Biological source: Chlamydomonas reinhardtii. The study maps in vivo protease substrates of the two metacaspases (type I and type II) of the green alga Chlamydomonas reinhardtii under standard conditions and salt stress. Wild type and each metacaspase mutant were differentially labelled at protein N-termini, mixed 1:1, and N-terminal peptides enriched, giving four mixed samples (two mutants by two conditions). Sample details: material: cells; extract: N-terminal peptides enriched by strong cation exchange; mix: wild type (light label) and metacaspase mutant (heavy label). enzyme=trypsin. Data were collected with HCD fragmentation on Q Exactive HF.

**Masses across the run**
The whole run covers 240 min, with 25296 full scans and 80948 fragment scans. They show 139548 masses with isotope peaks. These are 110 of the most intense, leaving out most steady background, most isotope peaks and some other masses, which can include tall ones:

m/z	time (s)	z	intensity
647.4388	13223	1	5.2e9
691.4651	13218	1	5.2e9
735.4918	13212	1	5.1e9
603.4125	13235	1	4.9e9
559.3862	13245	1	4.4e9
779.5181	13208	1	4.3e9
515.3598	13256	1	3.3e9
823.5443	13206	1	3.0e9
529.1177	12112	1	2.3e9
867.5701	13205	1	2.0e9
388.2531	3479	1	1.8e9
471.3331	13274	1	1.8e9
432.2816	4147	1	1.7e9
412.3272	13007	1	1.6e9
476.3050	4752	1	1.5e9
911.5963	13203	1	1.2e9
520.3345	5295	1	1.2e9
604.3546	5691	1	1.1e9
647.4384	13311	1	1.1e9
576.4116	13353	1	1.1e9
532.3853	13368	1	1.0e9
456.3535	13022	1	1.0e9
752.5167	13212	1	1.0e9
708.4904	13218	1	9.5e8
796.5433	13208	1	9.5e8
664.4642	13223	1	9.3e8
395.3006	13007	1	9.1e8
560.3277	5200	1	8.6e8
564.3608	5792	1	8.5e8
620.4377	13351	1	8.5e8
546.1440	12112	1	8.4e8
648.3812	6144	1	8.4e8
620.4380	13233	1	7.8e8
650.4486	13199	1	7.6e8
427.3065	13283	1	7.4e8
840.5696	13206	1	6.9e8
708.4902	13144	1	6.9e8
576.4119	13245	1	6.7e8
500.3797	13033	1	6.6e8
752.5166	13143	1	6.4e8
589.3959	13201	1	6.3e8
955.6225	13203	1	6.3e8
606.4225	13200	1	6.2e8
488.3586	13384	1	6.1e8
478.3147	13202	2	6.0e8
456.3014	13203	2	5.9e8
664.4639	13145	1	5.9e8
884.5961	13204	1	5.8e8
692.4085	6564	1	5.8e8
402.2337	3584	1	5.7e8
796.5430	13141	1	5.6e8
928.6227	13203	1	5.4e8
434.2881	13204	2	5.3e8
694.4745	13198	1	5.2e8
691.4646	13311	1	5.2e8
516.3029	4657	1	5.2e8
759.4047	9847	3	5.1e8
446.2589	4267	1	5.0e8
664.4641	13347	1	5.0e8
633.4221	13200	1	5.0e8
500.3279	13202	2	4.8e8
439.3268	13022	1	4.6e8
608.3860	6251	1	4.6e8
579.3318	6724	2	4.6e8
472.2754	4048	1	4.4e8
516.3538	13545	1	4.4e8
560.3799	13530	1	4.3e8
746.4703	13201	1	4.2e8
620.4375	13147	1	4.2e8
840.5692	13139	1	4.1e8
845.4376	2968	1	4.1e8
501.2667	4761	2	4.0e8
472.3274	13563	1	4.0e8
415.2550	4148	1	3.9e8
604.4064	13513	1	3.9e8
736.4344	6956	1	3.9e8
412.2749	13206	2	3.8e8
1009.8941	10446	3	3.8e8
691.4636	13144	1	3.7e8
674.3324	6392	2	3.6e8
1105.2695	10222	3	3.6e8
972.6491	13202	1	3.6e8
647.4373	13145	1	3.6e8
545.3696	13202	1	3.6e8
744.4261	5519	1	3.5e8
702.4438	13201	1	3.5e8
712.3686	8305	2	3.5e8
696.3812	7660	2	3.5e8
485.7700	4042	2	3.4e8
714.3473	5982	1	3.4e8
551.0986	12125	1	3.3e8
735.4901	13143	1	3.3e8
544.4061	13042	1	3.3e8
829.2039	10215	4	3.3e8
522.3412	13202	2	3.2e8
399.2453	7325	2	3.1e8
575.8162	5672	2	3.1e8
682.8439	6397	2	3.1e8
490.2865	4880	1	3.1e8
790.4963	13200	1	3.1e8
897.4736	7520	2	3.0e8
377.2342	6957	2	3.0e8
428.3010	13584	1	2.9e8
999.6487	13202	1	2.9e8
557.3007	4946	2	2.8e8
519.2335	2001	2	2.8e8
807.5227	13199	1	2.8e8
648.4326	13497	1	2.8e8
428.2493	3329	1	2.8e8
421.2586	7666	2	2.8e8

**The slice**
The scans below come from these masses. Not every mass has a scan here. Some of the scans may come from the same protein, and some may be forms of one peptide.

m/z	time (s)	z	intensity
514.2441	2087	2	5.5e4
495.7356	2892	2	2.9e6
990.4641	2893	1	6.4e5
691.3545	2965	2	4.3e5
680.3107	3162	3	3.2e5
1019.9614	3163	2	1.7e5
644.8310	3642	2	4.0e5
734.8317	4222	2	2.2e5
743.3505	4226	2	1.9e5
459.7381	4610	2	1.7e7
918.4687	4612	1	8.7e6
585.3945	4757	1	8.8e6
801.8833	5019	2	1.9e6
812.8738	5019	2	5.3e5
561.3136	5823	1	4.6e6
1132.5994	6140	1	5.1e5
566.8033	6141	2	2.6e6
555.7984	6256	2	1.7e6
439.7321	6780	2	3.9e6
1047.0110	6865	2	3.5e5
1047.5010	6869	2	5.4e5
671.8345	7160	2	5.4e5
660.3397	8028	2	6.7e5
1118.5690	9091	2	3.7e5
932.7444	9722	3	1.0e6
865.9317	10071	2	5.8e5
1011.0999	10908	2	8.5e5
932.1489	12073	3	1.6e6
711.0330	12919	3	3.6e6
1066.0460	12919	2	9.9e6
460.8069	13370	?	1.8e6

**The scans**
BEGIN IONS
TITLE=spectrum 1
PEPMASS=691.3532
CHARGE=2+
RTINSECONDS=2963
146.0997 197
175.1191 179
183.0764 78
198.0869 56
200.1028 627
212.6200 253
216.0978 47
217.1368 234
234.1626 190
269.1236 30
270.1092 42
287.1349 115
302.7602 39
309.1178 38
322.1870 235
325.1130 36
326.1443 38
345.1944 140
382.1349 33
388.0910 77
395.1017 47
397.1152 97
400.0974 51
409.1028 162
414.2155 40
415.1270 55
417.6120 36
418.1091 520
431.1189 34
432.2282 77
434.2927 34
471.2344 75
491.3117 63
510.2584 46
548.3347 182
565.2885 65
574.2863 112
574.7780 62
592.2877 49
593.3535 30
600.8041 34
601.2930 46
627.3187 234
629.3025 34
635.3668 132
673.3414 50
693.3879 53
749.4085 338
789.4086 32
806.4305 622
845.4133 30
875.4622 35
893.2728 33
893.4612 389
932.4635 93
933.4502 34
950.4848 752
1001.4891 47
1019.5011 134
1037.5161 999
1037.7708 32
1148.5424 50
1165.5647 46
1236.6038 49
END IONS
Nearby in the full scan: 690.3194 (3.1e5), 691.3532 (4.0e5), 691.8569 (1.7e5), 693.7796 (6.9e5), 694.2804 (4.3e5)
Assigned peaks: nothing assigned
Proposed peptides: unassigned

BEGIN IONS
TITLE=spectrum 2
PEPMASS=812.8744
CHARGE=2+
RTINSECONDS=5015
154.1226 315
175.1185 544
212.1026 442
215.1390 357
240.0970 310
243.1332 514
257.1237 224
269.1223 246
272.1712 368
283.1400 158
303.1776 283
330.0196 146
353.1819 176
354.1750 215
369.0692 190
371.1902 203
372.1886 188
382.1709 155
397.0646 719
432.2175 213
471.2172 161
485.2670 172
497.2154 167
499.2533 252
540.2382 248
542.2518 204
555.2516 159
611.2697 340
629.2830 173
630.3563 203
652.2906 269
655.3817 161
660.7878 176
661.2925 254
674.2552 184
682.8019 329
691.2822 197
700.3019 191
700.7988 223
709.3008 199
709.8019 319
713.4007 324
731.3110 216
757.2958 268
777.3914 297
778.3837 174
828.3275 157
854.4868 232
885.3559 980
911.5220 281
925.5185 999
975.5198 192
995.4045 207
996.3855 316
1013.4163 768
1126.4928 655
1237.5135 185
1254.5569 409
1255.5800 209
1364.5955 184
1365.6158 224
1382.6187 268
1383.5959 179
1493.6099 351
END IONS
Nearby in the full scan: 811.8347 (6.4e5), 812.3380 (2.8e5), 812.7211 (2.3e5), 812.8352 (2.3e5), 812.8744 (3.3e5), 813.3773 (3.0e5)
Assigned peaks:
* 757.2958 = y8
* 828.3275 = y9 +A
* 885.3559 = y10 +G
* 1013.4163 = y11 +Q
* 1126.4928 = y12 +L
* 1254.5569 = y13 +Q
* 1382.6187 = y14 +Q
* 243.1332 = b2 +LE
* 371.1902 = b3 +Q
* 499.2533 = b4 +Q
* 1364.5955 = b14
* 995.4045 = y11-H2O
* 996.3855 = y11-NH3
* 1237.5135 = y13-NH3
* 1365.6158 = y14-NH3
* 353.1819 = b3-H2O
* 215.1390 = a2
* 257.1237 = internal-QGA
Proposed peptides:
1. LEQQLQGASGSGGEEL + a sodium ion in place of a proton (+21.982 Da) (site open) | probable, 90%
Source protein: SET domain-containing protein (CHLRE_06g283200v5, A0A2K3DPS8)

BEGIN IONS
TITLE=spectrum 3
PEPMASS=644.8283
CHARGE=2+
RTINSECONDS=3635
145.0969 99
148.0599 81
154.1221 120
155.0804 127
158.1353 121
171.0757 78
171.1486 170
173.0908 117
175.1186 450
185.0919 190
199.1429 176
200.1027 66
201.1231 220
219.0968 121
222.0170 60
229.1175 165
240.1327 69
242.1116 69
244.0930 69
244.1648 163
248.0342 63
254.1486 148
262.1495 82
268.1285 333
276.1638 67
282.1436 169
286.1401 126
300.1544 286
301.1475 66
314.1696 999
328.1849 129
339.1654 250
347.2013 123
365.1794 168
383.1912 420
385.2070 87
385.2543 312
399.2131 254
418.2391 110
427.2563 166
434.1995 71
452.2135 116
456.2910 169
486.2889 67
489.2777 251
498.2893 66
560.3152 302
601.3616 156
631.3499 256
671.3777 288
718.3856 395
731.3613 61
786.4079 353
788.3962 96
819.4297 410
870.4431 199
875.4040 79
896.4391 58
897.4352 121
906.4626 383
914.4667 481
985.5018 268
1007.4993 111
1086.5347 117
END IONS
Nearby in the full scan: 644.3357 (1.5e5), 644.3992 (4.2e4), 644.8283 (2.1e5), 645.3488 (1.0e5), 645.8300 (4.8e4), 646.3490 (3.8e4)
Assigned peaks:
* 175.1186 = y1 +R
* 276.1638 = y2 +T
* 347.2013 = y3 +A
* 418.2391 = y4 +A
* 489.2777 = y5 +A
* 560.3152 = y6 +A
* 631.3499 = y7 +A
* 718.3856 = y8 +S
* 819.4297 = y9 +T
* 906.4626 = y10 +S
* 1007.4993 = y11 +T
* 282.1436 = b3 +[-17.0265]-QAV
* 383.1912 = b4 +T
* 365.1794 = b4-H2O
* 452.2135 = b5-H2O
* 155.0804 = a2
* 254.1486 = a3
* 301.1475 = internal-SAAA
Proposed peptides:
1. [-17.0265]-QAVTSTSAAAAATR | confident, 99%
Source protein: UBA domain-containing protein (CHLRE_03g169650v5, A0A2K3DWZ1)

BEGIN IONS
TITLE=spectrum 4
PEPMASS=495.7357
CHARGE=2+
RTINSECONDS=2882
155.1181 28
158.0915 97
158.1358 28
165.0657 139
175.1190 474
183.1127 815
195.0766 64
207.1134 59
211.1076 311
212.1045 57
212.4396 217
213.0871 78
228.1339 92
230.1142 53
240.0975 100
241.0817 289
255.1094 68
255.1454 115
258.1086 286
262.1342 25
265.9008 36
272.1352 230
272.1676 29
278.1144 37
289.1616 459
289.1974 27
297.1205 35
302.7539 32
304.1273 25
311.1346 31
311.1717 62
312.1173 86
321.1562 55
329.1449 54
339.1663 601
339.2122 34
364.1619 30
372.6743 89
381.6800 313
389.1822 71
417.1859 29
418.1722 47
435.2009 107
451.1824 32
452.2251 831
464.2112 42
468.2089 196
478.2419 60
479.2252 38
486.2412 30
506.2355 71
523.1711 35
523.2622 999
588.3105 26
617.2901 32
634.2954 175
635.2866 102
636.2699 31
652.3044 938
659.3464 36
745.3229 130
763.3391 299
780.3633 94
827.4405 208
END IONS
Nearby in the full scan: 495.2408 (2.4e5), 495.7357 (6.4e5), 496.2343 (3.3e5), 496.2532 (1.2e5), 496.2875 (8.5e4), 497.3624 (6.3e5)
Assigned peaks:
* 175.1190 = y1 +R
* 289.1616 = y2 +N
* 452.2251 = y3 +Y
* 523.2622 = y4 +A
* 262.1342 = y4²⁺
* 652.3044 = y5 +E
* 780.3633 = y6 +Q
* 211.1076 = b2 +[-17.0265]-QV
* 339.1663 = b3 +Q
* 468.2089 = b4 +E
* 158.0915 = y1-NH3
* 272.1352 = y2-NH3
* 435.2009 = y3-NH3
* 506.2355 = y4-NH3
* 634.2954 = y5-H2O
* 763.3391 = y6-NH3
* 381.6800 = y6-H2O²⁺
* 321.1562 = b3-H2O
* 451.1824 = b4-NH3
* 183.1127 = a2
* 311.1717 = a3
* 228.1339 = internal-VQ
* 230.1142 = internal-QE-CO
* 240.0975 = internal-QE-H2O
* 258.1086 = internal-QE
* 278.1144 = internal-YN
* 311.1346 = internal-QEA-H2O
* 329.1449 = internal-QEA
Proposed peptides:
1. [-17.0265]-QVQEAYNR | confident, 99%
Source protein: Uncharacterized protein (CHLRE_06g278255v5, A0A2K3DPC8)

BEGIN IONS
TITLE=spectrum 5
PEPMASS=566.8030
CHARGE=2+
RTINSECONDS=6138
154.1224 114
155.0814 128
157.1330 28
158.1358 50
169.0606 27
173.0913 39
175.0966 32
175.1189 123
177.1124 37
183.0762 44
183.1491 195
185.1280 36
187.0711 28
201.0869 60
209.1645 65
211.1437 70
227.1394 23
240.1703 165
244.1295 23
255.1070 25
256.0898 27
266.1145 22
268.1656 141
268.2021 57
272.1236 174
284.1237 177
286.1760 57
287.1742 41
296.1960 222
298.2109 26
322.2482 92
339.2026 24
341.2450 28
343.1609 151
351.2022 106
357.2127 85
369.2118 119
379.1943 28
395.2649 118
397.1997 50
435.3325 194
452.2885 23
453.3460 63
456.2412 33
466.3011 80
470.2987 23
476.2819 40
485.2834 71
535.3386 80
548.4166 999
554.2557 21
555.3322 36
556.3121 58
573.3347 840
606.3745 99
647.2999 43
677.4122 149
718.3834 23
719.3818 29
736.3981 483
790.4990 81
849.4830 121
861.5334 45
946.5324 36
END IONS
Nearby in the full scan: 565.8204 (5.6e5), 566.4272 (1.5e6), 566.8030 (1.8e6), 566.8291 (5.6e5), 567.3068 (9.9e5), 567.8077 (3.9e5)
Assigned peaks:
* 175.1189 = y1 +R
* 476.2819 = y4 +STL
* 573.3347 = y5 +P
* 287.1742 = y5²⁺
* 736.3981 = y6 +Y
* 849.4830 = y7 +I
* 946.5324 = y8 +P
* 187.0711 = b2 +[+42.0106]-SG
* 284.1237 = b3 +P
* 556.3121 = y5-NH3
* 718.3834 = y6-H2O
* 169.0606 = b2-H2O
* 266.1145 = b3-H2O
* 379.1943 = b4-H2O
* 268.1656 = internal-GPI
Proposed peptides:
1. [+42.0106]-SGPIYPSTLR | confident, 99%
Source protein: Uncharacterized protein (CHLRE_02g144450v5, A8J0T8)

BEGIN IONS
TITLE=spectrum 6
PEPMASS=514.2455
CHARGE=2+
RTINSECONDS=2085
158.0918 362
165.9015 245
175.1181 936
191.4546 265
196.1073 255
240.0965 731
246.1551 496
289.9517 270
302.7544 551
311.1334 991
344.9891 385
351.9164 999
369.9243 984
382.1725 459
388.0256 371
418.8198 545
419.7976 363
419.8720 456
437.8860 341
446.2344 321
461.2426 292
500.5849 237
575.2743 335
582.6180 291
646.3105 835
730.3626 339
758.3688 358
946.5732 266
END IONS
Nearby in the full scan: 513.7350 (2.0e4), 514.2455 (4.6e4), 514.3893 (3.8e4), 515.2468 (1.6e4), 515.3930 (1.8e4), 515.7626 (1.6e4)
Assigned peaks:
* 175.1181 = y1 +R
* 246.1551 = y2 +A
* 446.2344 = y4 +AE
* 575.2743 = y5 +E
* 646.3105 = y6 +A
* 240.0965 = b2 +[-17.0265]-QQ
* 311.1334 = b3 +A
* 382.1725 = b4 +A
* 158.0918 = y1-NH3
Proposed peptides:
1. [-17.0265]-QQAAAEAEAR | probable, 95%
Source protein: Uncharacterized protein (CHLRE_03g146227v5, A0A2K3DVD8)

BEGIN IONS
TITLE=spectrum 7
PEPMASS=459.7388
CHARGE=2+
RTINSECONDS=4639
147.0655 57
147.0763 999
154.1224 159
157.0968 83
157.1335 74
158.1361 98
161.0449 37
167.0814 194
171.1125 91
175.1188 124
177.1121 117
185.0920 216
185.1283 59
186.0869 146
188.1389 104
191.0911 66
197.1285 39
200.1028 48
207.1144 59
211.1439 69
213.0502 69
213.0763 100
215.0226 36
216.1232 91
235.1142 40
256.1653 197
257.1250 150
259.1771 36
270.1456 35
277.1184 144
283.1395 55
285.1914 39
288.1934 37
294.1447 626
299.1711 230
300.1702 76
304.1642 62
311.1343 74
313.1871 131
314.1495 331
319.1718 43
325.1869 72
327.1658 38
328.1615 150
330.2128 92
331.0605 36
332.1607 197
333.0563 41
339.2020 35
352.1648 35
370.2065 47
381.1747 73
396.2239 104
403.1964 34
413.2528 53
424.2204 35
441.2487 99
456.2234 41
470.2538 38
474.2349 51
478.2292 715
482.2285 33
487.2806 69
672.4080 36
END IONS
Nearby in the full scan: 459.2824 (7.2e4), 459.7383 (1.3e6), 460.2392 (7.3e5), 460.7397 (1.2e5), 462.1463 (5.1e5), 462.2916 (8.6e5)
Assigned peaks:
* 147.0763 = y1 +Q
* 294.1447 = y2 +F
* 381.1747 = y3 +S
* 478.2292 = y4 +P
* 256.1653 = b3 +AAI
* 313.1871 = b4 +G
* 441.2487 = b5 +Q
* 277.1184 = y2-NH3
* 424.2204 = b5-NH3
* 285.1914 = a4
* 413.2528 = a5
* 283.1395 = internal-GQP
* 299.1711 = internal-IGQ
* 314.1495 = internal-PSF-H2O
* 332.1607 = internal-PSF
* 370.2065 = internal-AIGQ
* 396.2239 = internal-IGQP
Proposed peptides:
1. AAIGQPSFQ | confident, 99%
Source protein: Phosphofructokinase domain-containing protein (CHLRE_12g553250v5, A8IYM0)

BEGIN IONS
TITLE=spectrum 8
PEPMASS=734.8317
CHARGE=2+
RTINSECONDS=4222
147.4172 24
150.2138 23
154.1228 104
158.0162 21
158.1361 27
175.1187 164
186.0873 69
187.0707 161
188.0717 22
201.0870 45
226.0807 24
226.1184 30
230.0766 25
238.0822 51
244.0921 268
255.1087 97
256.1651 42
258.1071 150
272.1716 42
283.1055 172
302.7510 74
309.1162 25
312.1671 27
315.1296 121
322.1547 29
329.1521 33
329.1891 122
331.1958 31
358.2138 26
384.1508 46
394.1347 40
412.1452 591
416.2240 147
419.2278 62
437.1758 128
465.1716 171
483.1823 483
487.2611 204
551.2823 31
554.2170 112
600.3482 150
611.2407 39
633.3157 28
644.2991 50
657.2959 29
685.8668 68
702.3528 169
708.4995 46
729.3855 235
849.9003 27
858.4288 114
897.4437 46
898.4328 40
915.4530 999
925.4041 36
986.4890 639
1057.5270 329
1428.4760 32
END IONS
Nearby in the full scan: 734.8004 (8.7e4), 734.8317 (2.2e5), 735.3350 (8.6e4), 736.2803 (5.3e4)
Assigned peaks:
* 175.1187 = y1 +R
* 272.1716 = y2 +P
* 329.1891 = y3 +G
* 416.2240 = y4 +S
* 487.2611 = y5 +A
* 600.3482 = y6 +L
* 729.3855 = y7 +E
* 858.4288 = y8 +E
* 915.4530 = y9 +G
* 986.4890 = y10 +A
* 1057.5270 = y11 +A
* 226.0807 = b3 +[-17.0265]-QGG
* 283.1055 = b4 +G
* 412.1452 = b5 +E
* 483.1823 = b6 +A
* 554.2170 = b7 +A
* 611.2407 = b8 +G
* 312.1671 = y3-NH3
* 897.4437 = y9-H2O
* 898.4328 = y9-NH3
* 394.1347 = b5-H2O
* 465.1716 = b6-H2O
* 255.1087 = a4
* 384.1508 = a5
* 187.0707 = internal-GE
* 201.0870 = internal-EA
* 244.0921 = internal-GGE
* 258.1071 = internal-GEA
* 315.1296 = internal-GGEA
* 188.0717 = internal-GE iso1
Proposed peptides:
1. [-17.0265]-QGGGEAAGEELASGPR | confident, 99%
Source protein: Uncharacterized protein (CHLRE_03g146227v5, A0A2K3DVD8)

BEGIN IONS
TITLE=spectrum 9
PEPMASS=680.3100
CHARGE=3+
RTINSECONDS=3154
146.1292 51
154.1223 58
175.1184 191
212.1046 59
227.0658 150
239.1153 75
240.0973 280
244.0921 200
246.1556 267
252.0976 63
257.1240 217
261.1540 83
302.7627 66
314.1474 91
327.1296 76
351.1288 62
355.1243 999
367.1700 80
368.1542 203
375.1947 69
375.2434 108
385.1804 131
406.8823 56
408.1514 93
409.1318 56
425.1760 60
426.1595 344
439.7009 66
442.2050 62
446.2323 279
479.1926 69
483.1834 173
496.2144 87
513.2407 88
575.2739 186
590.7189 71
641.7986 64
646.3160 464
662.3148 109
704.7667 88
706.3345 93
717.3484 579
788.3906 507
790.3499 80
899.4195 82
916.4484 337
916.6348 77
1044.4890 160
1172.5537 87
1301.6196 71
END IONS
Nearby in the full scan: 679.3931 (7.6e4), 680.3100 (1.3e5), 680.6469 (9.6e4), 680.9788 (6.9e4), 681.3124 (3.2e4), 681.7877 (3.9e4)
Relative to scan 6, this peptide measures about 1011.43 Da heavier. The peaks in common include that scan's y1, y2, y4, y5 and y6.
Assigned peaks:
* 175.1184 = y1 +R
* 246.1556 = y2 +A
* 375.1947 = y3 +E
* 446.2323 = y4 +A
* 575.2739 = y5 +E
* 646.3160 = y6 +A
* 717.3484 = y7 +A
* 788.3906 = y8 +A
* 916.4484 = y9 +Q
* 1044.4890 = y10 +Q
* 1172.5537 = y11 +Q
* 227.0658 = b2 +[-17.0265]-QD
* 355.1243 = b3 +Q
* 426.1595 = b4 +A
* 483.1834 = b5 +G
* 899.4195 = y9-NH3
* 641.7986 = y12-H2O²⁺
* 706.3345 = y13-NH3²⁺
* 408.1514 = b4-H2O
* 409.1318 = b4-NH3
* 327.1296 = a3
* 244.0921 = internal-DQ
* 257.1240 = internal-QQ
* 314.1474 = internal-GQQ
* 385.1804 = internal-QQQ
* 442.2050 = internal-GQQQ
* 513.2407 = internal-QQQQ
Proposed peptides:
1. [-17.0265]-QDQAGQQQQQQAAAEAEAR | confident, 99%
Source protein: Uncharacterized protein (CHLRE_03g146227v5, A0A2K3DVD8)

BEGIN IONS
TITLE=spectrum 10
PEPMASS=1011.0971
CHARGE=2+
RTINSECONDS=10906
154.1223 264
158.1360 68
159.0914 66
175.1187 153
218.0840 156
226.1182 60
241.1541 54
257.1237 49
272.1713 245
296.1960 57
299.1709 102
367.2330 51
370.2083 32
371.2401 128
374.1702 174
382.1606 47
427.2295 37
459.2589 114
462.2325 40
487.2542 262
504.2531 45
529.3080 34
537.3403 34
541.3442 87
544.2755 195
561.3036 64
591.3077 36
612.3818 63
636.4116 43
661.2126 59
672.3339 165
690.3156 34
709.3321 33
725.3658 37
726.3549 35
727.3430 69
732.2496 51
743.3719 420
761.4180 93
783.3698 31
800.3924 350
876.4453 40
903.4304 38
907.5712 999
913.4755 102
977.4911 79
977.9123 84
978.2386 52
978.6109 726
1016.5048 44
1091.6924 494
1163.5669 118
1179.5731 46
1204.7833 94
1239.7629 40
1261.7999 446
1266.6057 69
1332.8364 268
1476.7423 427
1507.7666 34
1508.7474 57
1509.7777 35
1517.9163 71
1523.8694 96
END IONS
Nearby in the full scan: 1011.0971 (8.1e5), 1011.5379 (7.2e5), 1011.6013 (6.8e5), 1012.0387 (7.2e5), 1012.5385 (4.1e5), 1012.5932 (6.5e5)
Assigned peaks:
* 175.1187 = y1 +R
* 272.1713 = y2 +P
* 371.2401 = y3 +V
* 541.3442 = y5 +GI
* 612.3818 = y6 +A
* 907.5712 = y8 +PK[+70.0419]
* 978.6109 = y9 +A
* 1091.6924 = y10 +L
* 1204.7833 = y11 +L
* 1261.7999 = y12 +G
* 1332.8364 = y13 +A
* 1517.9163 = y15 +GQ
* 561.3036 = b5
* 374.1702 = b3-NH3
* 487.2542 = b4-NH3
* 544.2755 = b5-NH3
* 672.3339 = b6-NH3
* 743.3719 = b7-NH3
* 800.3924 = b8-NH3
* 913.4755 = b9-NH3
* 257.1237 = internal-GQA
* 296.1960 = internal-PK[+70.0419]
* 299.1709 = internal-LGQ
* 367.2330 = internal-APK[+70.0419]
* 370.2083 = internal-LGQA
* 462.2325 = internal-YLGQ
* 537.3403 = internal-PK[+70.0419]AGI
* 636.4116 = internal-PK[+70.0419]AGIV
Proposed peptides:
1. QVYLGQAGLLAPK[+70.0419]AGIVPR | probable, 90%
Source protein: 3-hydroxyisobutyrate dehydrogenase (CHLRE_14g630859v5, A0A2K3CYQ5)

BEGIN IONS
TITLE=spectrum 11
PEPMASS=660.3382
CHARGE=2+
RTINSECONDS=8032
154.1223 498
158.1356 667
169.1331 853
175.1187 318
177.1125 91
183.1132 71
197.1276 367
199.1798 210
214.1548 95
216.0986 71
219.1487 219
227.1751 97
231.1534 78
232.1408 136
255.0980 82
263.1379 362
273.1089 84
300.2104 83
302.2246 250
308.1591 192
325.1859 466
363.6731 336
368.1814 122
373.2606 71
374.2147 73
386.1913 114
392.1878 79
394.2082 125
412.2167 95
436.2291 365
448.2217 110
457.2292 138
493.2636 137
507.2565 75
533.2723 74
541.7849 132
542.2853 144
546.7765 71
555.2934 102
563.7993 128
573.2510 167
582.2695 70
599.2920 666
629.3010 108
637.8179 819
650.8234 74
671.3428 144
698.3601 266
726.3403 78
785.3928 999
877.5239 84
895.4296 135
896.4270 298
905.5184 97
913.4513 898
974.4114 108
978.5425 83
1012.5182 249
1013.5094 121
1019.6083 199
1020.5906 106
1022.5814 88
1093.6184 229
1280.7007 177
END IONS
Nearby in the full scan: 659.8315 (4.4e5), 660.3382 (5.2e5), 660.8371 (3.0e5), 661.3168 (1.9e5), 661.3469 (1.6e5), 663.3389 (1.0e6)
Assigned peaks:
* 175.1187 = y1 +R
* 232.1408 = y2 +G
* 436.2291 = y4 +GF
* 599.2920 = y5 +Y
* 698.3601 = y6 +V
* 785.3928 = y7 +S
* 913.4513 = y8 +Q
* 457.2292 = y8²⁺
* 1012.5182 = y9 +V
* 555.2934 = y10²⁺ +P
* 308.1591 = b3 +[-17.0265]-QVP
* 582.2695 = y5-NH3
* 896.4270 = y8-NH3
* 448.2217 = y8-H2O²⁺
* 546.7765 = y10-NH3²⁺
* 183.1132 = a2
* 325.1859 = internal-PVQ
* 412.2167 = internal-PVQS
Proposed peptides:
1. [-17.0265]-QVPVQSVYGFGR | confident, 99%
Source protein: PDZ domain-containing protein (CHLRE_12g498500v5, A0A2K3D3G2)

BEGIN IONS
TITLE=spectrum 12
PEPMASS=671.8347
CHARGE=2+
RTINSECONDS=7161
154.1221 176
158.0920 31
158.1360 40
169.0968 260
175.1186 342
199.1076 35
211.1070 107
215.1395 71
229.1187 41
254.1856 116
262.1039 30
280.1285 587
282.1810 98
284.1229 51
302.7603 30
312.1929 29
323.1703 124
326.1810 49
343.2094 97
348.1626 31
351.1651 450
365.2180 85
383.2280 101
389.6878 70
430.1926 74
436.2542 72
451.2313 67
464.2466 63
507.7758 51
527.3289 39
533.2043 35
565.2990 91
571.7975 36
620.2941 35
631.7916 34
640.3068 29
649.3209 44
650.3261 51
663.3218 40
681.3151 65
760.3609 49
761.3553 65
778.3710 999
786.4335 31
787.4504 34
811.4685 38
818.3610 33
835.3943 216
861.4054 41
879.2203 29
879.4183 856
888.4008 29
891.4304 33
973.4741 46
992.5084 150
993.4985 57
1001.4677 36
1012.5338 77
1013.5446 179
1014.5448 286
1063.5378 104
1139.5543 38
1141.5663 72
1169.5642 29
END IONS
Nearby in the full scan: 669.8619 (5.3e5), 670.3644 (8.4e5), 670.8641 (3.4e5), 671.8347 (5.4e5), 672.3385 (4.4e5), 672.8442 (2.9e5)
Assigned peaks:
* 175.1186 = y1 +R
* 451.2313 = y3 +FE
* 681.3151 = y5 +TE
* 778.3710 = y6 +P
* 389.6878 = y6²⁺
* 879.4183 = y7 +T
* 992.5084 = y8 +I
* 1063.5378 = y9 +A
* 280.1285 = b3 +[-17.0265]-QAP
* 351.1651 = b4 +A
* 464.2466 = b5 +I
* 565.2990 = b6 +T
* 158.0920 = y1-NH3
* 760.3609 = y6-H2O
* 761.3553 = y6-NH3
* 861.4054 = y7-H2O
* 571.7975 = y10-H2O²⁺
* 323.1703 = a4
* 436.2542 = a5
* 663.3218 = precursor-NH3²⁺
* 169.0968 = internal-AP
* 199.1076 = internal-TP
* 215.1395 = internal-IT
* 282.1810 = internal-PAI
* 312.1929 = internal-ITP
* 383.2280 = internal-PAIT
Proposed peptides:
1. [-17.0265]-QAPAITPTEFER | confident, 99%
Source protein: PHD-type domain-containing protein (CHLRE_01g018650v5, A0A2K3E637)

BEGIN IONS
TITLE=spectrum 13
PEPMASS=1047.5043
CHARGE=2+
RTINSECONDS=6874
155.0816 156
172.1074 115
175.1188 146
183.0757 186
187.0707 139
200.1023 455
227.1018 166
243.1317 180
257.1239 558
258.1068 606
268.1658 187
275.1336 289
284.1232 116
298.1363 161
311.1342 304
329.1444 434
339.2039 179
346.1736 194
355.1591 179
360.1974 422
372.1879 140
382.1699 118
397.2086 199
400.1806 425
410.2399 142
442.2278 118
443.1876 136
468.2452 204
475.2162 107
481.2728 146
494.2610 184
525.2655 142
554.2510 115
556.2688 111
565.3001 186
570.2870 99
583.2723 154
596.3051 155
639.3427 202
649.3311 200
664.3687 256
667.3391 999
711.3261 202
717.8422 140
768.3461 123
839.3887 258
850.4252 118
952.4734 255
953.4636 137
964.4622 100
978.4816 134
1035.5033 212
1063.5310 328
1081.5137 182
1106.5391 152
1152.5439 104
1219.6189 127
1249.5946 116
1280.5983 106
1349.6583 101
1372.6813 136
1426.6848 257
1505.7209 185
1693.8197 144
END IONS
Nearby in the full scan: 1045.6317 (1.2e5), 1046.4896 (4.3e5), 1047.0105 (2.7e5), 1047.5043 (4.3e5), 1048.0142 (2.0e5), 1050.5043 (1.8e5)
Assigned peaks:
* 275.1336 = y3 +QGA
* 346.1736 = y4 +A
* 475.2162 = y5 +E
* 1426.6848 = y15
* 1693.8197 = y18 +PGL
* 400.1806 = b5
* 554.2510 = b7 +PG
* 667.3391 = b8 +L
* 964.4622 = b11 +PEA
* 1063.5310 = b12 +V
* 1249.5946 = b14 +GE
* 1505.7209 = b17 +QGA
* 257.1239 = y3-H2O
* 258.1068 = y3-NH3
* 329.1444 = y4-NH3
* 570.2870 = y6-H2O
* 382.1699 = b5-H2O
* 649.3311 = b8-H2O
* 372.1879 = a5
* 639.3427 = a8
* 200.1023 = internal-AAG
* 268.1658 = internal-PGL
* 284.1232 = internal-GEP
* 298.1363 = internal-PEA
* 355.1591 = internal-AGEP
* 397.2086 = internal-EPGL
* 442.2278 = internal-IEAQ
* 494.2610 = internal-PGLPE
* 583.2723 = internal-PEAVGE
Proposed peptides:
1. AAAGEPGLPEAVGEQGAIEAQGA at M+1 | probable, 90%
Source protein: Insulin-degrading enzyme (CHLRE_09g386113v5, A0A2K3DCD4)

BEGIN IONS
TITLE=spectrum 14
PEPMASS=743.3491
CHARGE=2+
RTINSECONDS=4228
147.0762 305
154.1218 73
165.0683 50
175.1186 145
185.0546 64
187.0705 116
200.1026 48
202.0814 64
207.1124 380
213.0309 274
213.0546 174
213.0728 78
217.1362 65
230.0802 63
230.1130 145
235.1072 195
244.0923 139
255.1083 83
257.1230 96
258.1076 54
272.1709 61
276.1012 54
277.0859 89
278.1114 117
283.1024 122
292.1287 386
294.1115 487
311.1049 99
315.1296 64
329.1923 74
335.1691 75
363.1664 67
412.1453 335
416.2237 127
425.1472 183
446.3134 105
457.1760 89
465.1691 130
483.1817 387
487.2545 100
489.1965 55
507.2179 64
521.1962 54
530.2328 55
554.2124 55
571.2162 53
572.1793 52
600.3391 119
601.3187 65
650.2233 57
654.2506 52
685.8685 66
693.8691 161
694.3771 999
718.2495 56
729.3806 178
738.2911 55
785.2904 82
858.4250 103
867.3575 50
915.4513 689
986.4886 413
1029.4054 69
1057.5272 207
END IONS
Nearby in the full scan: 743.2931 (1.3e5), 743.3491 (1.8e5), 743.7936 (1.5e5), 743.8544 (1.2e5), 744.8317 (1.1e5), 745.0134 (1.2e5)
Compared with scan 8, this peptide measures about 17.03 Da heavier. Recurring here: scan 8's y3, y4, y6, y7, y8, y9, y10 and y11.
Assigned peaks:
* 175.1186 = y1 +R
* 272.1709 = y2 +P
* 329.1923 = y3 +G
* 416.2237 = y4 +S
* 600.3391 = y6 +LA
* 729.3806 = y7 +E
* 858.4250 = y8 +E
* 915.4513 = y9 +G
* 986.4886 = y10 +A
* 1057.5272 = y11 +A
* 283.1024 = b4-NH3
* 412.1453 = b5-NH3
* 483.1817 = b6-NH3
* 200.1026 = internal-AAG
* 244.0923 = internal-GGE
* 258.1076 = internal-GEA
* 315.1296 = internal-GGEA
Proposed peptides:
1. QGGGEAAGEELASGPR | confident, 99%
Source protein: Uncharacterized protein (CHLRE_03g146227v5, A0A2K3DVD8)

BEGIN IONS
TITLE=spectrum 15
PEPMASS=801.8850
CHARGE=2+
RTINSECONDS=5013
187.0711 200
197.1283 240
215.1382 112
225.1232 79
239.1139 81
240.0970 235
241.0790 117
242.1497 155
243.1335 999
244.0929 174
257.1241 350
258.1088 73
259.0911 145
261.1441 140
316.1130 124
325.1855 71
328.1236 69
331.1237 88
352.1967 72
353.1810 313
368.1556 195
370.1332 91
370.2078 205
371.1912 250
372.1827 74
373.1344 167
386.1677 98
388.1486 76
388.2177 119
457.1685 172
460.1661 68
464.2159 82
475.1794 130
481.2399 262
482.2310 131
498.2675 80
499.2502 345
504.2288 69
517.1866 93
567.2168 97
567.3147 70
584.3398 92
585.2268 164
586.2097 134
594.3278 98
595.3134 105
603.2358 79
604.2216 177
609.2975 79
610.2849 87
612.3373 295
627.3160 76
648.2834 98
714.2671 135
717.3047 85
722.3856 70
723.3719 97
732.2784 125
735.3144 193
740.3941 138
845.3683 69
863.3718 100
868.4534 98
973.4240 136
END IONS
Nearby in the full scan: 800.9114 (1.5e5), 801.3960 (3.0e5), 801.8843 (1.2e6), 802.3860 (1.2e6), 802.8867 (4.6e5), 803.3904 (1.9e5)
Relative to scan 2, this peptide measures about 21.98 Da lighter. Recurring here: scan 2's b2, b3 and b4. Moved by the same mass: that scan's y8 to 735.3144, y10 to 863.3718.
Assigned peaks:
* 261.1441 = y2 +EL
* 504.2288 = y5 +GGE
* 648.2834 = y7 +GS
* 735.3144 = y8 +S
* 863.3718 = y10 +GA
* 243.1335 = b2 +LE
* 371.1912 = b3 +Q
* 499.2502 = b4 +Q
* 612.3373 = b5 +L
* 740.3941 = b6 +Q
* 868.4534 = b8 +GA
* 717.3047 = y8-H2O
* 845.3683 = y10-H2O
* 973.4240 = y11-H2O
* 225.1232 = b2-H2O
* 353.1810 = b3-H2O
* 481.2399 = b4-H2O
* 594.3278 = b5-H2O
* 595.3134 = b5-NH3
* 722.3856 = b6-H2O
* 723.3719 = b6-NH3
* 215.1382 = a2
* 584.3398 = a5
* 187.0711 = internal-GE
* 240.0970 = internal-EQ-H2O
* 242.1497 = internal-QL
* 244.0929 = internal-GGE
* 257.1241 = internal-QQ
* 258.1088 = internal-EQ
* 259.0911 = internal-EE
* 316.1130 = internal-GEE
* 331.1237 = internal-SGGE
* 368.1556 = internal-EQQ-H2O
* 370.2078 = internal-QQL
* 373.1344 = internal-GGEE
* 386.1677 = internal-EQQ
* 498.2675 = internal-QQLQ
Proposed peptides:
1. LEQQLQGASGSGGEEL | confident, 98%
Source protein: SET domain-containing protein (CHLRE_06g283200v5, A0A2K3DPS8)

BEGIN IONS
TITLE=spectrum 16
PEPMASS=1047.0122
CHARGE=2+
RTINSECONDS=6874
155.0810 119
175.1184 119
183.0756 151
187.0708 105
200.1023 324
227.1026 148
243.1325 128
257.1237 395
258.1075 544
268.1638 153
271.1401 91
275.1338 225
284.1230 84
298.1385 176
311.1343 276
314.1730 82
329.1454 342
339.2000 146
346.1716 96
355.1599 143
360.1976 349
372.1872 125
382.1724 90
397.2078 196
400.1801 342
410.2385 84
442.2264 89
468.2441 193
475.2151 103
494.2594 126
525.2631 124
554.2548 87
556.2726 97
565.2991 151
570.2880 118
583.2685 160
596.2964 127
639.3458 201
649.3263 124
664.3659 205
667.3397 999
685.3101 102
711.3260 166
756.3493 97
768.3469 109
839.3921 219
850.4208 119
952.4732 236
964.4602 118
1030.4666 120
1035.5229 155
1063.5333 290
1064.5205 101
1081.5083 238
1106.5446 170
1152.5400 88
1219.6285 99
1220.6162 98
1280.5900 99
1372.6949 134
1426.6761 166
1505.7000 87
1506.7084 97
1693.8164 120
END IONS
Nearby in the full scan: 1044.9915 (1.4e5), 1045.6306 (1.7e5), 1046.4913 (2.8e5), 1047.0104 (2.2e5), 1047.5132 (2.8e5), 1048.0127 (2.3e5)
Assigned peaks:
* 275.1338 = y3 +QGA
* 346.1716 = y4 +A
* 475.2151 = y5 +E
* 1030.4666 = y11
* 1426.6761 = y15
* 1693.8164 = y18 +PGL
* 271.1401 = b4
* 400.1801 = b5 +E
* 554.2548 = b7 +PG
* 667.3397 = b8 +L
* 964.4602 = b11 +PEA
* 1063.5333 = b12 +V
* 1505.7000 = b17
* 257.1237 = y3-H2O
* 258.1075 = y3-NH3
* 329.1454 = y4-NH3
* 570.2880 = y6-H2O
* 382.1724 = b5-H2O
* 649.3263 = b8-H2O
* 372.1872 = a5
* 639.3458 = a8
* 200.1023 = internal-AAG
* 268.1638 = internal-PGL
* 284.1230 = internal-GEP
* 298.1385 = internal-PEA
* 355.1599 = internal-AGEP
* 397.2078 = internal-EPGL
* 442.2264 = internal-IEAQ
* 494.2594 = internal-PGLPE
* 565.2991 = internal-PGLPEA
* 583.2685 = internal-PEAVGE
* 1506.7084 = b17 iso1
Proposed peptides:
1. AAAGEPGLPEAVGEQGAIEAQGA | probable, 90%
Source protein: Insulin-degrading enzyme (CHLRE_09g386113v5, A0A2K3DCD4)

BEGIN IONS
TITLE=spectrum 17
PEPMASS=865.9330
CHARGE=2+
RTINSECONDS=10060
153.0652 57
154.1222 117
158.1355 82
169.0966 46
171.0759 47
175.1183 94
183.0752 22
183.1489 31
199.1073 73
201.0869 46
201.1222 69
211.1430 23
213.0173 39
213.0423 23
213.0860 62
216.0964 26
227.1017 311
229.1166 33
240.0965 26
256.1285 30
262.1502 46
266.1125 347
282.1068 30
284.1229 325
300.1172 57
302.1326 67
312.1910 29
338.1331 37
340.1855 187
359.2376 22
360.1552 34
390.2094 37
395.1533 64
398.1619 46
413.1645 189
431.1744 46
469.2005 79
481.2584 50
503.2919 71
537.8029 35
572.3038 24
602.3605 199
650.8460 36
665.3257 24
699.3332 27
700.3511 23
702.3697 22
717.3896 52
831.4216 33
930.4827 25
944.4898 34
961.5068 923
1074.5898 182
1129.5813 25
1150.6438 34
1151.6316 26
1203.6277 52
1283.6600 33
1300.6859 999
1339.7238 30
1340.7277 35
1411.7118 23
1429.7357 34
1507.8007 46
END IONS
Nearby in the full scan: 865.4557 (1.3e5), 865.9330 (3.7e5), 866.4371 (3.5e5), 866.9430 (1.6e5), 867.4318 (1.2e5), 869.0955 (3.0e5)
Assigned peaks:
* 175.1183 = y1 +R
* 262.1502 = y2 +S
* 390.2094 = y3 +Q
* 503.2919 = y4 +L
* 602.3605 = y5 +V
* 717.3896 = y6 +D
* 961.5068 = y8 +PF
* 481.2584 = y8²⁺
* 1074.5898 = y9 +L
* 537.8029 = y9²⁺
* 1203.6277 = y10 +E
* 1300.6859 = y11 +P
* 650.8460 = y11²⁺
* 1429.7357 = y12 +E
* 201.0869 = b2 +[+42.0106]-AS
* 302.1326 = b3 +T
* 431.1744 = b4 +E
* 700.3511 = y6-NH3
* 944.4898 = y8-NH3
* 1283.6600 = y11-NH3
* 1411.7118 = y12-H2O
* 183.0752 = b2-H2O
* 284.1229 = b3-H2O
* 413.1645 = b4-H2O
* 183.1489 = internal-LP-CO
* 199.1073 = internal-EP-CO
* 211.1430 = internal-LP
* 216.0964 = internal-QS
* 227.1017 = internal-EP
* 340.1855 = internal-PEL
* 360.1552 = internal-PFD
* 572.3038 = internal-PFDVL
* 699.3332 = internal-PELPFD
Proposed peptides:
1. [+42.0106]-ASTEPELPFDVLQSR | confident, 99%
Source protein: Serine/threonine-protein kinase RIO1 (CHLRE_13g580900v5, A0A2K3D0C5)

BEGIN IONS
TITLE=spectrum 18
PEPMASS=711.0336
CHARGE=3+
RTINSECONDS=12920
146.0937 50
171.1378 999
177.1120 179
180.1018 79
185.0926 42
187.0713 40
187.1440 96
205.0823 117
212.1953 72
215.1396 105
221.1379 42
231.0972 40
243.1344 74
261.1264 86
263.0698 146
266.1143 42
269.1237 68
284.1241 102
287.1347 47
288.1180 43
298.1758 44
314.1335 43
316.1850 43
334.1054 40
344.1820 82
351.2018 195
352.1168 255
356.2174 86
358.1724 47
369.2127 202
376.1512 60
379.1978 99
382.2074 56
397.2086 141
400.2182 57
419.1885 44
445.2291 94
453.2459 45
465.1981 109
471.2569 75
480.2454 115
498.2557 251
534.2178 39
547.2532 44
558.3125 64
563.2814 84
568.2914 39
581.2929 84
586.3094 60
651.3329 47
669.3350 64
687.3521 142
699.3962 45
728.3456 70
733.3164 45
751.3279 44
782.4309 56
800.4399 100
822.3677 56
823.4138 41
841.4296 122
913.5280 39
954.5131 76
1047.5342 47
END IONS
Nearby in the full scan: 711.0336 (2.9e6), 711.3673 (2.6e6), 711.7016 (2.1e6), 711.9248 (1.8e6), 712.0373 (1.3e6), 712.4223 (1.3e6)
Assigned peaks:
* 205.0823 = y2 +DA
* 352.1168 = y3 +M[+15.9949]
* 465.1981 = y4 +L
* 751.3279 = y8
* 822.3677 = y9 +A
* 284.1241 = b3 +[-17.0265]-QAT
* 397.2086 = b4 +I
* 498.2557 = b5 +T
* 728.3456 = b7 +TE
* 841.4296 = b8 +L
* 954.5131 = b9 +I
* 187.0713 = y2-H2O
* 288.1180 = y3-CH4SO
* 334.1054 = y3-H2O
* 733.3164 = y8-H2O
* 266.1143 = b3-H2O
* 379.1978 = b4-H2O
* 480.2454 = b5-H2O
* 581.2929 = b6-H2O
* 823.4138 = b8-H2O
* 369.2127 = a4
* 287.1347 = internal-AGAS
* 298.1758 = internal-TIT-H2O
* 316.1850 = internal-TIT
* 344.1820 = internal-TEL
* 356.2174 = internal-ELI
* 376.1512 = internal-LM[+15.9949]D
* 445.2291 = internal-ITTE
Proposed peptides:
1. [-17.0265]-QATITTELIEIIAGASALM[+15.9949]DA | confident, 99%
Source protein: F-ATPase gamma subunit (CHLRE_15g635850v5, A0A2K3CWG2)

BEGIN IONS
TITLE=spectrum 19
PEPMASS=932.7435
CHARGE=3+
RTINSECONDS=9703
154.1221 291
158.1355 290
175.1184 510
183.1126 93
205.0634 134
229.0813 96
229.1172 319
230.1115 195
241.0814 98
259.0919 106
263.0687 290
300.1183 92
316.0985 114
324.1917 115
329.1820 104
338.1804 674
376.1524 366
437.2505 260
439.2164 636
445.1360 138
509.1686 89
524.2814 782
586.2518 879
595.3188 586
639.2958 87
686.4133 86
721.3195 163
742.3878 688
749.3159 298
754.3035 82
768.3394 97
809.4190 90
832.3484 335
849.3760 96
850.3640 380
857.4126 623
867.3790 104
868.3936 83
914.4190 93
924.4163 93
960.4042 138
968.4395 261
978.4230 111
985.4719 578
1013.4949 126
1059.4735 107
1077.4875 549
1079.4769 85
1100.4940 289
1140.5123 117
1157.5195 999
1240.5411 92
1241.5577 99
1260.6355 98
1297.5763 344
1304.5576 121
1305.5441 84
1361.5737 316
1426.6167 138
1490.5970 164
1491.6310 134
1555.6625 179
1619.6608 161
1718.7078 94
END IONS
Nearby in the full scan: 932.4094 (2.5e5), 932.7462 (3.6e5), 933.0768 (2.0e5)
Assigned peaks:
* 175.1184 = y1 +R
* 338.1804 = y2 +Y
* 437.2505 = y3 +V
* 524.2814 = y4 +S
* 595.3188 = y5 +A
* 742.3878 = y6 +F
* 857.4126 = y7 +D
* 985.4719 = y8 +Q
* 1100.4940 = y9 +D
* 1157.5195 = y10 +G
* 968.4395 = y8-NH3
* 324.1917 = b3-NH3
* 439.2164 = b4-NH3
* 586.2518 = b5-NH3
* 749.3159 = b6-NH3
* 849.3760 = b7-H2O
* 850.3640 = b7-NH3
* 978.4230 = b8-NH3
* 1077.4875 = b9-NH3
* 229.1172 = internal-LD
* 230.1115 = internal-TQ
* 241.0814 = internal-EE-H2O
* 259.0919 = internal-EE
* 263.0687 = internal-DM[+15.9949]
* 329.1820 = internal-TQV
* 376.1524 = internal-LDM[+15.9949]
Proposed peptides:
1. QVLDM[+15.9949]YTQVVEEGMGDQDFASVYR | probable, 90%
Source protein: 3-hydroxyisobutyrate dehydrogenase (CHLRE_14g630859v5, A0A2K3CYQ5)

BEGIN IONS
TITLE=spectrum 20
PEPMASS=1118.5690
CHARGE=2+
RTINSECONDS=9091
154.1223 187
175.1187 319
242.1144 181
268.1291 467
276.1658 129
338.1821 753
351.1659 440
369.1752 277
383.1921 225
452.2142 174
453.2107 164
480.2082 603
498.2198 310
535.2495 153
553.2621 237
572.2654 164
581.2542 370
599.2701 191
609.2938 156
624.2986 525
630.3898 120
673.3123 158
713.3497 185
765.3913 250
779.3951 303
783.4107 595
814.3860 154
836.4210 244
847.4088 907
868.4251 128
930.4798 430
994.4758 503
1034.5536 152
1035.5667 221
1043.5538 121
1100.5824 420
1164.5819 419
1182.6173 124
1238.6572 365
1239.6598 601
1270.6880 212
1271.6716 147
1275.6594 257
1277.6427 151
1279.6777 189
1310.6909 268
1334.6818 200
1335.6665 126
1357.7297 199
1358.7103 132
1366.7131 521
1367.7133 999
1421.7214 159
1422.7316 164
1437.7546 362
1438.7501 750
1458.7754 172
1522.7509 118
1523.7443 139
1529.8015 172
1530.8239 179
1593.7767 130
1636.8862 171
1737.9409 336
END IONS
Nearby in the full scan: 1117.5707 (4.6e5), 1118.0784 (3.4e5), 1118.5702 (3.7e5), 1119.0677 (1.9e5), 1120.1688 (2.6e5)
Assigned peaks:
* 175.1187 = y1 +R
* 847.4088 = y8
* 994.4758 = y9 +F
* 1164.5819 = y11 +GL
* 1334.6818 = y13 +GL
* 1421.7214 = y14 +S
* 1522.7509 = y15 +T
* 572.2654 = b7
* 783.4107 = y8-CH4SO
* 930.4798 = y9-CH4SO
* 1043.5538 = y10-CH4SO
* 1100.5824 = y11-CH4SO
* 1270.6880 = y13-CH4SO
* 1458.7754 = y15-CH4SO
* 1529.8015 = y16-CH4SO
* 453.2107 = b6-H2O
* 1422.7316 = y14 iso1
* 1523.7443 = y15 iso1
Proposed peptides:
1. AAGPSSTAATSGLGLFPAGM[+15.9949]QTAR | probable, 90%
Source protein: G domain-containing protein (CHLRE_14g616600v5, A0A2K3CXP1)

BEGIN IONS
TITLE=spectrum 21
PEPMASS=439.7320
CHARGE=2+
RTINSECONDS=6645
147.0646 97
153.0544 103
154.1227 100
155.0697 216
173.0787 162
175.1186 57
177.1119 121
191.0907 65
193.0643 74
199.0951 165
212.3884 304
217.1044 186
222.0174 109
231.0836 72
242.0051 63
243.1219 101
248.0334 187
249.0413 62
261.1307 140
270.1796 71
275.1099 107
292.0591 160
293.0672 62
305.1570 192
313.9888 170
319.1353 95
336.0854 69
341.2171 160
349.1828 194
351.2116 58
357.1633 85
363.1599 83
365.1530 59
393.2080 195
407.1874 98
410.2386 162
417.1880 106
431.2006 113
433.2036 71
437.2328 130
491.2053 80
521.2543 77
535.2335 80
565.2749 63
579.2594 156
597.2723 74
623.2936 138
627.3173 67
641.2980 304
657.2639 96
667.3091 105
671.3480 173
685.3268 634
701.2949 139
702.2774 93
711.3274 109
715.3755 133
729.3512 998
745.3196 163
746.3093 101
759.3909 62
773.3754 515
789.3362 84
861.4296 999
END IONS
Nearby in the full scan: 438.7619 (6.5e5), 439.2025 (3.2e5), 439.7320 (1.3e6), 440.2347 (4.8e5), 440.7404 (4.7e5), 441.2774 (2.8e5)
Assigned peaks: nothing assigned
Proposed peptides: not identified

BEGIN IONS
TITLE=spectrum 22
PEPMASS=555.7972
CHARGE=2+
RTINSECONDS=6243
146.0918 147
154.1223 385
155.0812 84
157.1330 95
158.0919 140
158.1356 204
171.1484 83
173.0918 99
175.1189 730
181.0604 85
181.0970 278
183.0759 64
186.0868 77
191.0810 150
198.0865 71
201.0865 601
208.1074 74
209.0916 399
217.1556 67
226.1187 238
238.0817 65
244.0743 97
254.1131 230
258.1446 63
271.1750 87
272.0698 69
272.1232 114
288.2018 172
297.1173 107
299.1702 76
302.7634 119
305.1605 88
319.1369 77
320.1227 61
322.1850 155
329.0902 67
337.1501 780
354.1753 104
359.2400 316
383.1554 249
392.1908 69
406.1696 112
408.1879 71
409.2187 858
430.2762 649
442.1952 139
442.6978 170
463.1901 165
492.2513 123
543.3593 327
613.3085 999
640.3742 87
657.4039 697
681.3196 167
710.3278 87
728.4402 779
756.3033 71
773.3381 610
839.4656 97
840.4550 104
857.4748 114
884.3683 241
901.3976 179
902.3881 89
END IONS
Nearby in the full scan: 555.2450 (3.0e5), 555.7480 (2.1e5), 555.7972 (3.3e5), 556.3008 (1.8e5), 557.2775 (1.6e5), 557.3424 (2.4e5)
Assigned peaks:
* 175.1189 = y1 +R
* 288.2018 = y2 +L
* 359.2400 = y3 +A
* 430.2762 = y4 +A
* 543.3593 = y5 +L
* 657.4039 = y6 +N
* 728.4402 = y7 +A
* 857.4748 = y8 +E
* 183.0759 = b2 +[-17.0265]-QA
* 254.1131 = b3 +A
* 383.1554 = b4 +E
* 681.3196 = b7 +ANL
* 158.0919 = y1-NH3
* 271.1750 = y2-NH3
* 640.3742 = y6-NH3
* 839.4656 = y8-H2O
* 840.4550 = y8-NH3
* 155.0812 = a2
* 226.1187 = a3
* 272.1232 = internal-AAE
* 299.1702 = internal-ANL
Proposed peptides:
1. [-17.0265]-QAAEANLAALR | confident, 99%
Source protein: Uncharacterized protein (CHLRE_06g278255v5, A0A2K3DPC8)

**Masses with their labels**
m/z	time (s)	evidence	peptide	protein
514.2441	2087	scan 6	[-17.0265]-QQAAAEAEAR	Uncharacterized protein (A0A2K3DVD8)
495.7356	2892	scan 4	[-17.0265]-QVQEAYNR	Uncharacterized protein (A0A2K3DPC8)
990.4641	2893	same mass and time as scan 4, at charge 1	[-17.0265]-QVQEAYNR	Uncharacterized protein (A0A2K3DPC8)
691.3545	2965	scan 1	unassigned	-
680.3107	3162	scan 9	[-17.0265]-QDQAGQQQQQQAAAEAEAR	Uncharacterized protein (A0A2K3DVD8)
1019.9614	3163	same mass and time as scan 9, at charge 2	[-17.0265]-QDQAGQQQQQQAAAEAEAR	Uncharacterized protein (A0A2K3DVD8)
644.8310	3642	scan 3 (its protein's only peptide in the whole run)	[-17.0265]-QAVTSTSAAAAATR	UBA domain-containing protein (A0A2K3DWZ1) (rests on one peptide)
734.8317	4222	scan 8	[-17.0265]-QGGGEAAGEELASGPR	Uncharacterized protein (A0A2K3DVD8)
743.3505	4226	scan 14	QGGGEAAGEELASGPR	Uncharacterized protein (A0A2K3DVD8)
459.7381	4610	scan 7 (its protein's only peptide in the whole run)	AAIGQPSFQ	Phosphofructokinase domain-containing protein (A8IYM0) (rests on one peptide)
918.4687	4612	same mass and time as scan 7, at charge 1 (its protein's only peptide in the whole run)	AAIGQPSFQ	Phosphofructokinase domain-containing protein (A8IYM0) (rests on one peptide)
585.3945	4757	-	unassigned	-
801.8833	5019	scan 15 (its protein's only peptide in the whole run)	LEQQLQGASGSGGEEL	SET domain-containing protein (A0A2K3DPS8) (rests on one peptide)
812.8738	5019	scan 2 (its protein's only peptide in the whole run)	LEQQLQGASGSGGEEL + a sodium ion in place of a proton (+21.982 Da) (site open)	SET domain-containing protein (A0A2K3DPS8) (rests on one peptide)
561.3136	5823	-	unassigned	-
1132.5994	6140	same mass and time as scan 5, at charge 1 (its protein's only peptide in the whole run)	[+42.0106]-SGPIYPSTLR	Uncharacterized protein (A8J0T8) (rests on one peptide)
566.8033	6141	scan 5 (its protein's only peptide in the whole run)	[+42.0106]-SGPIYPSTLR	Uncharacterized protein (A8J0T8) (rests on one peptide)
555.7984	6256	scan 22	[-17.0265]-QAAEANLAALR	Uncharacterized protein (A0A2K3DPC8)
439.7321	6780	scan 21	unassigned	-
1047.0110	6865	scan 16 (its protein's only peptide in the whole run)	AAAGEPGLPEAVGEQGAIEAQGA	Insulin-degrading enzyme (A0A2K3DCD4) (rests on one peptide)
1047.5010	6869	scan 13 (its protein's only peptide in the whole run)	AAAGEPGLPEAVGEQGAIEAQGA at M+1	Insulin-degrading enzyme (A0A2K3DCD4) (rests on one peptide)
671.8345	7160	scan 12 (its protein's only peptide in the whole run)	[-17.0265]-QAPAITPTEFER	PHD-type domain-containing protein (A0A2K3E637) (rests on one peptide)
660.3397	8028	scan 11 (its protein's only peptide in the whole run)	[-17.0265]-QVPVQSVYGFGR	PDZ domain-containing protein (A0A2K3D3G2) (rests on one peptide)
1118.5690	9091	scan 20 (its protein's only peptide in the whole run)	AAGPSSTAATSGLGLFPAGM[+15.9949]QTAR	G domain-containing protein (A0A2K3CXP1) (rests on one peptide)
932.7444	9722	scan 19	QVLDM[+15.9949]YTQVVEEGMGDQDFASVYR	3-hydroxyisobutyrate dehydrogenase (A0A2K3CYQ5)
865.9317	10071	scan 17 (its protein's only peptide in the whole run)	[+42.0106]-ASTEPELPFDVLQSR	Serine/threonine-protein kinase RIO1 (A0A2K3D0C5) (rests on one peptide)
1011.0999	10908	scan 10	QVYLGQAGLLAPK[+70.0419]AGIVPR	3-hydroxyisobutyrate dehydrogenase (A0A2K3CYQ5)
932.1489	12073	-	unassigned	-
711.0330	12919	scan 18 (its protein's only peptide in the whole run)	[-17.0265]-QATITTELIEIIAGASALM[+15.9949]DA	F-ATPase gamma subunit (A0A2K3CWG2) (rests on one peptide)
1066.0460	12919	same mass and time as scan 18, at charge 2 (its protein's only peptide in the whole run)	[-17.0265]-QATITTELIEIIAGASALM[+15.9949]DA	F-ATPase gamma subunit (A0A2K3CWG2) (rests on one peptide)
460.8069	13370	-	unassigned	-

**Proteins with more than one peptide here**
- Scans 4 and 22: 2 peptides of Uncharacterized protein (CHLRE_06g278255v5, A0A2K3DPC8). These scans cover residues 739-746 and 841-851 of its 1033 residues.
- Scans 6, 8, 9 and 14: 3 peptides of Uncharacterized protein (CHLRE_03g146227v5, A0A2K3DVD8). These scans cover residues 520-538 and 941-956 of its 978 residues.
- Scans 10 and 19: 2 peptides of 3-hydroxyisobutyrate dehydrogenase (CHLRE_14g630859v5, A0A2K3CYQ5). These scans cover residues 143-161 and 356-379 of its 403 residues.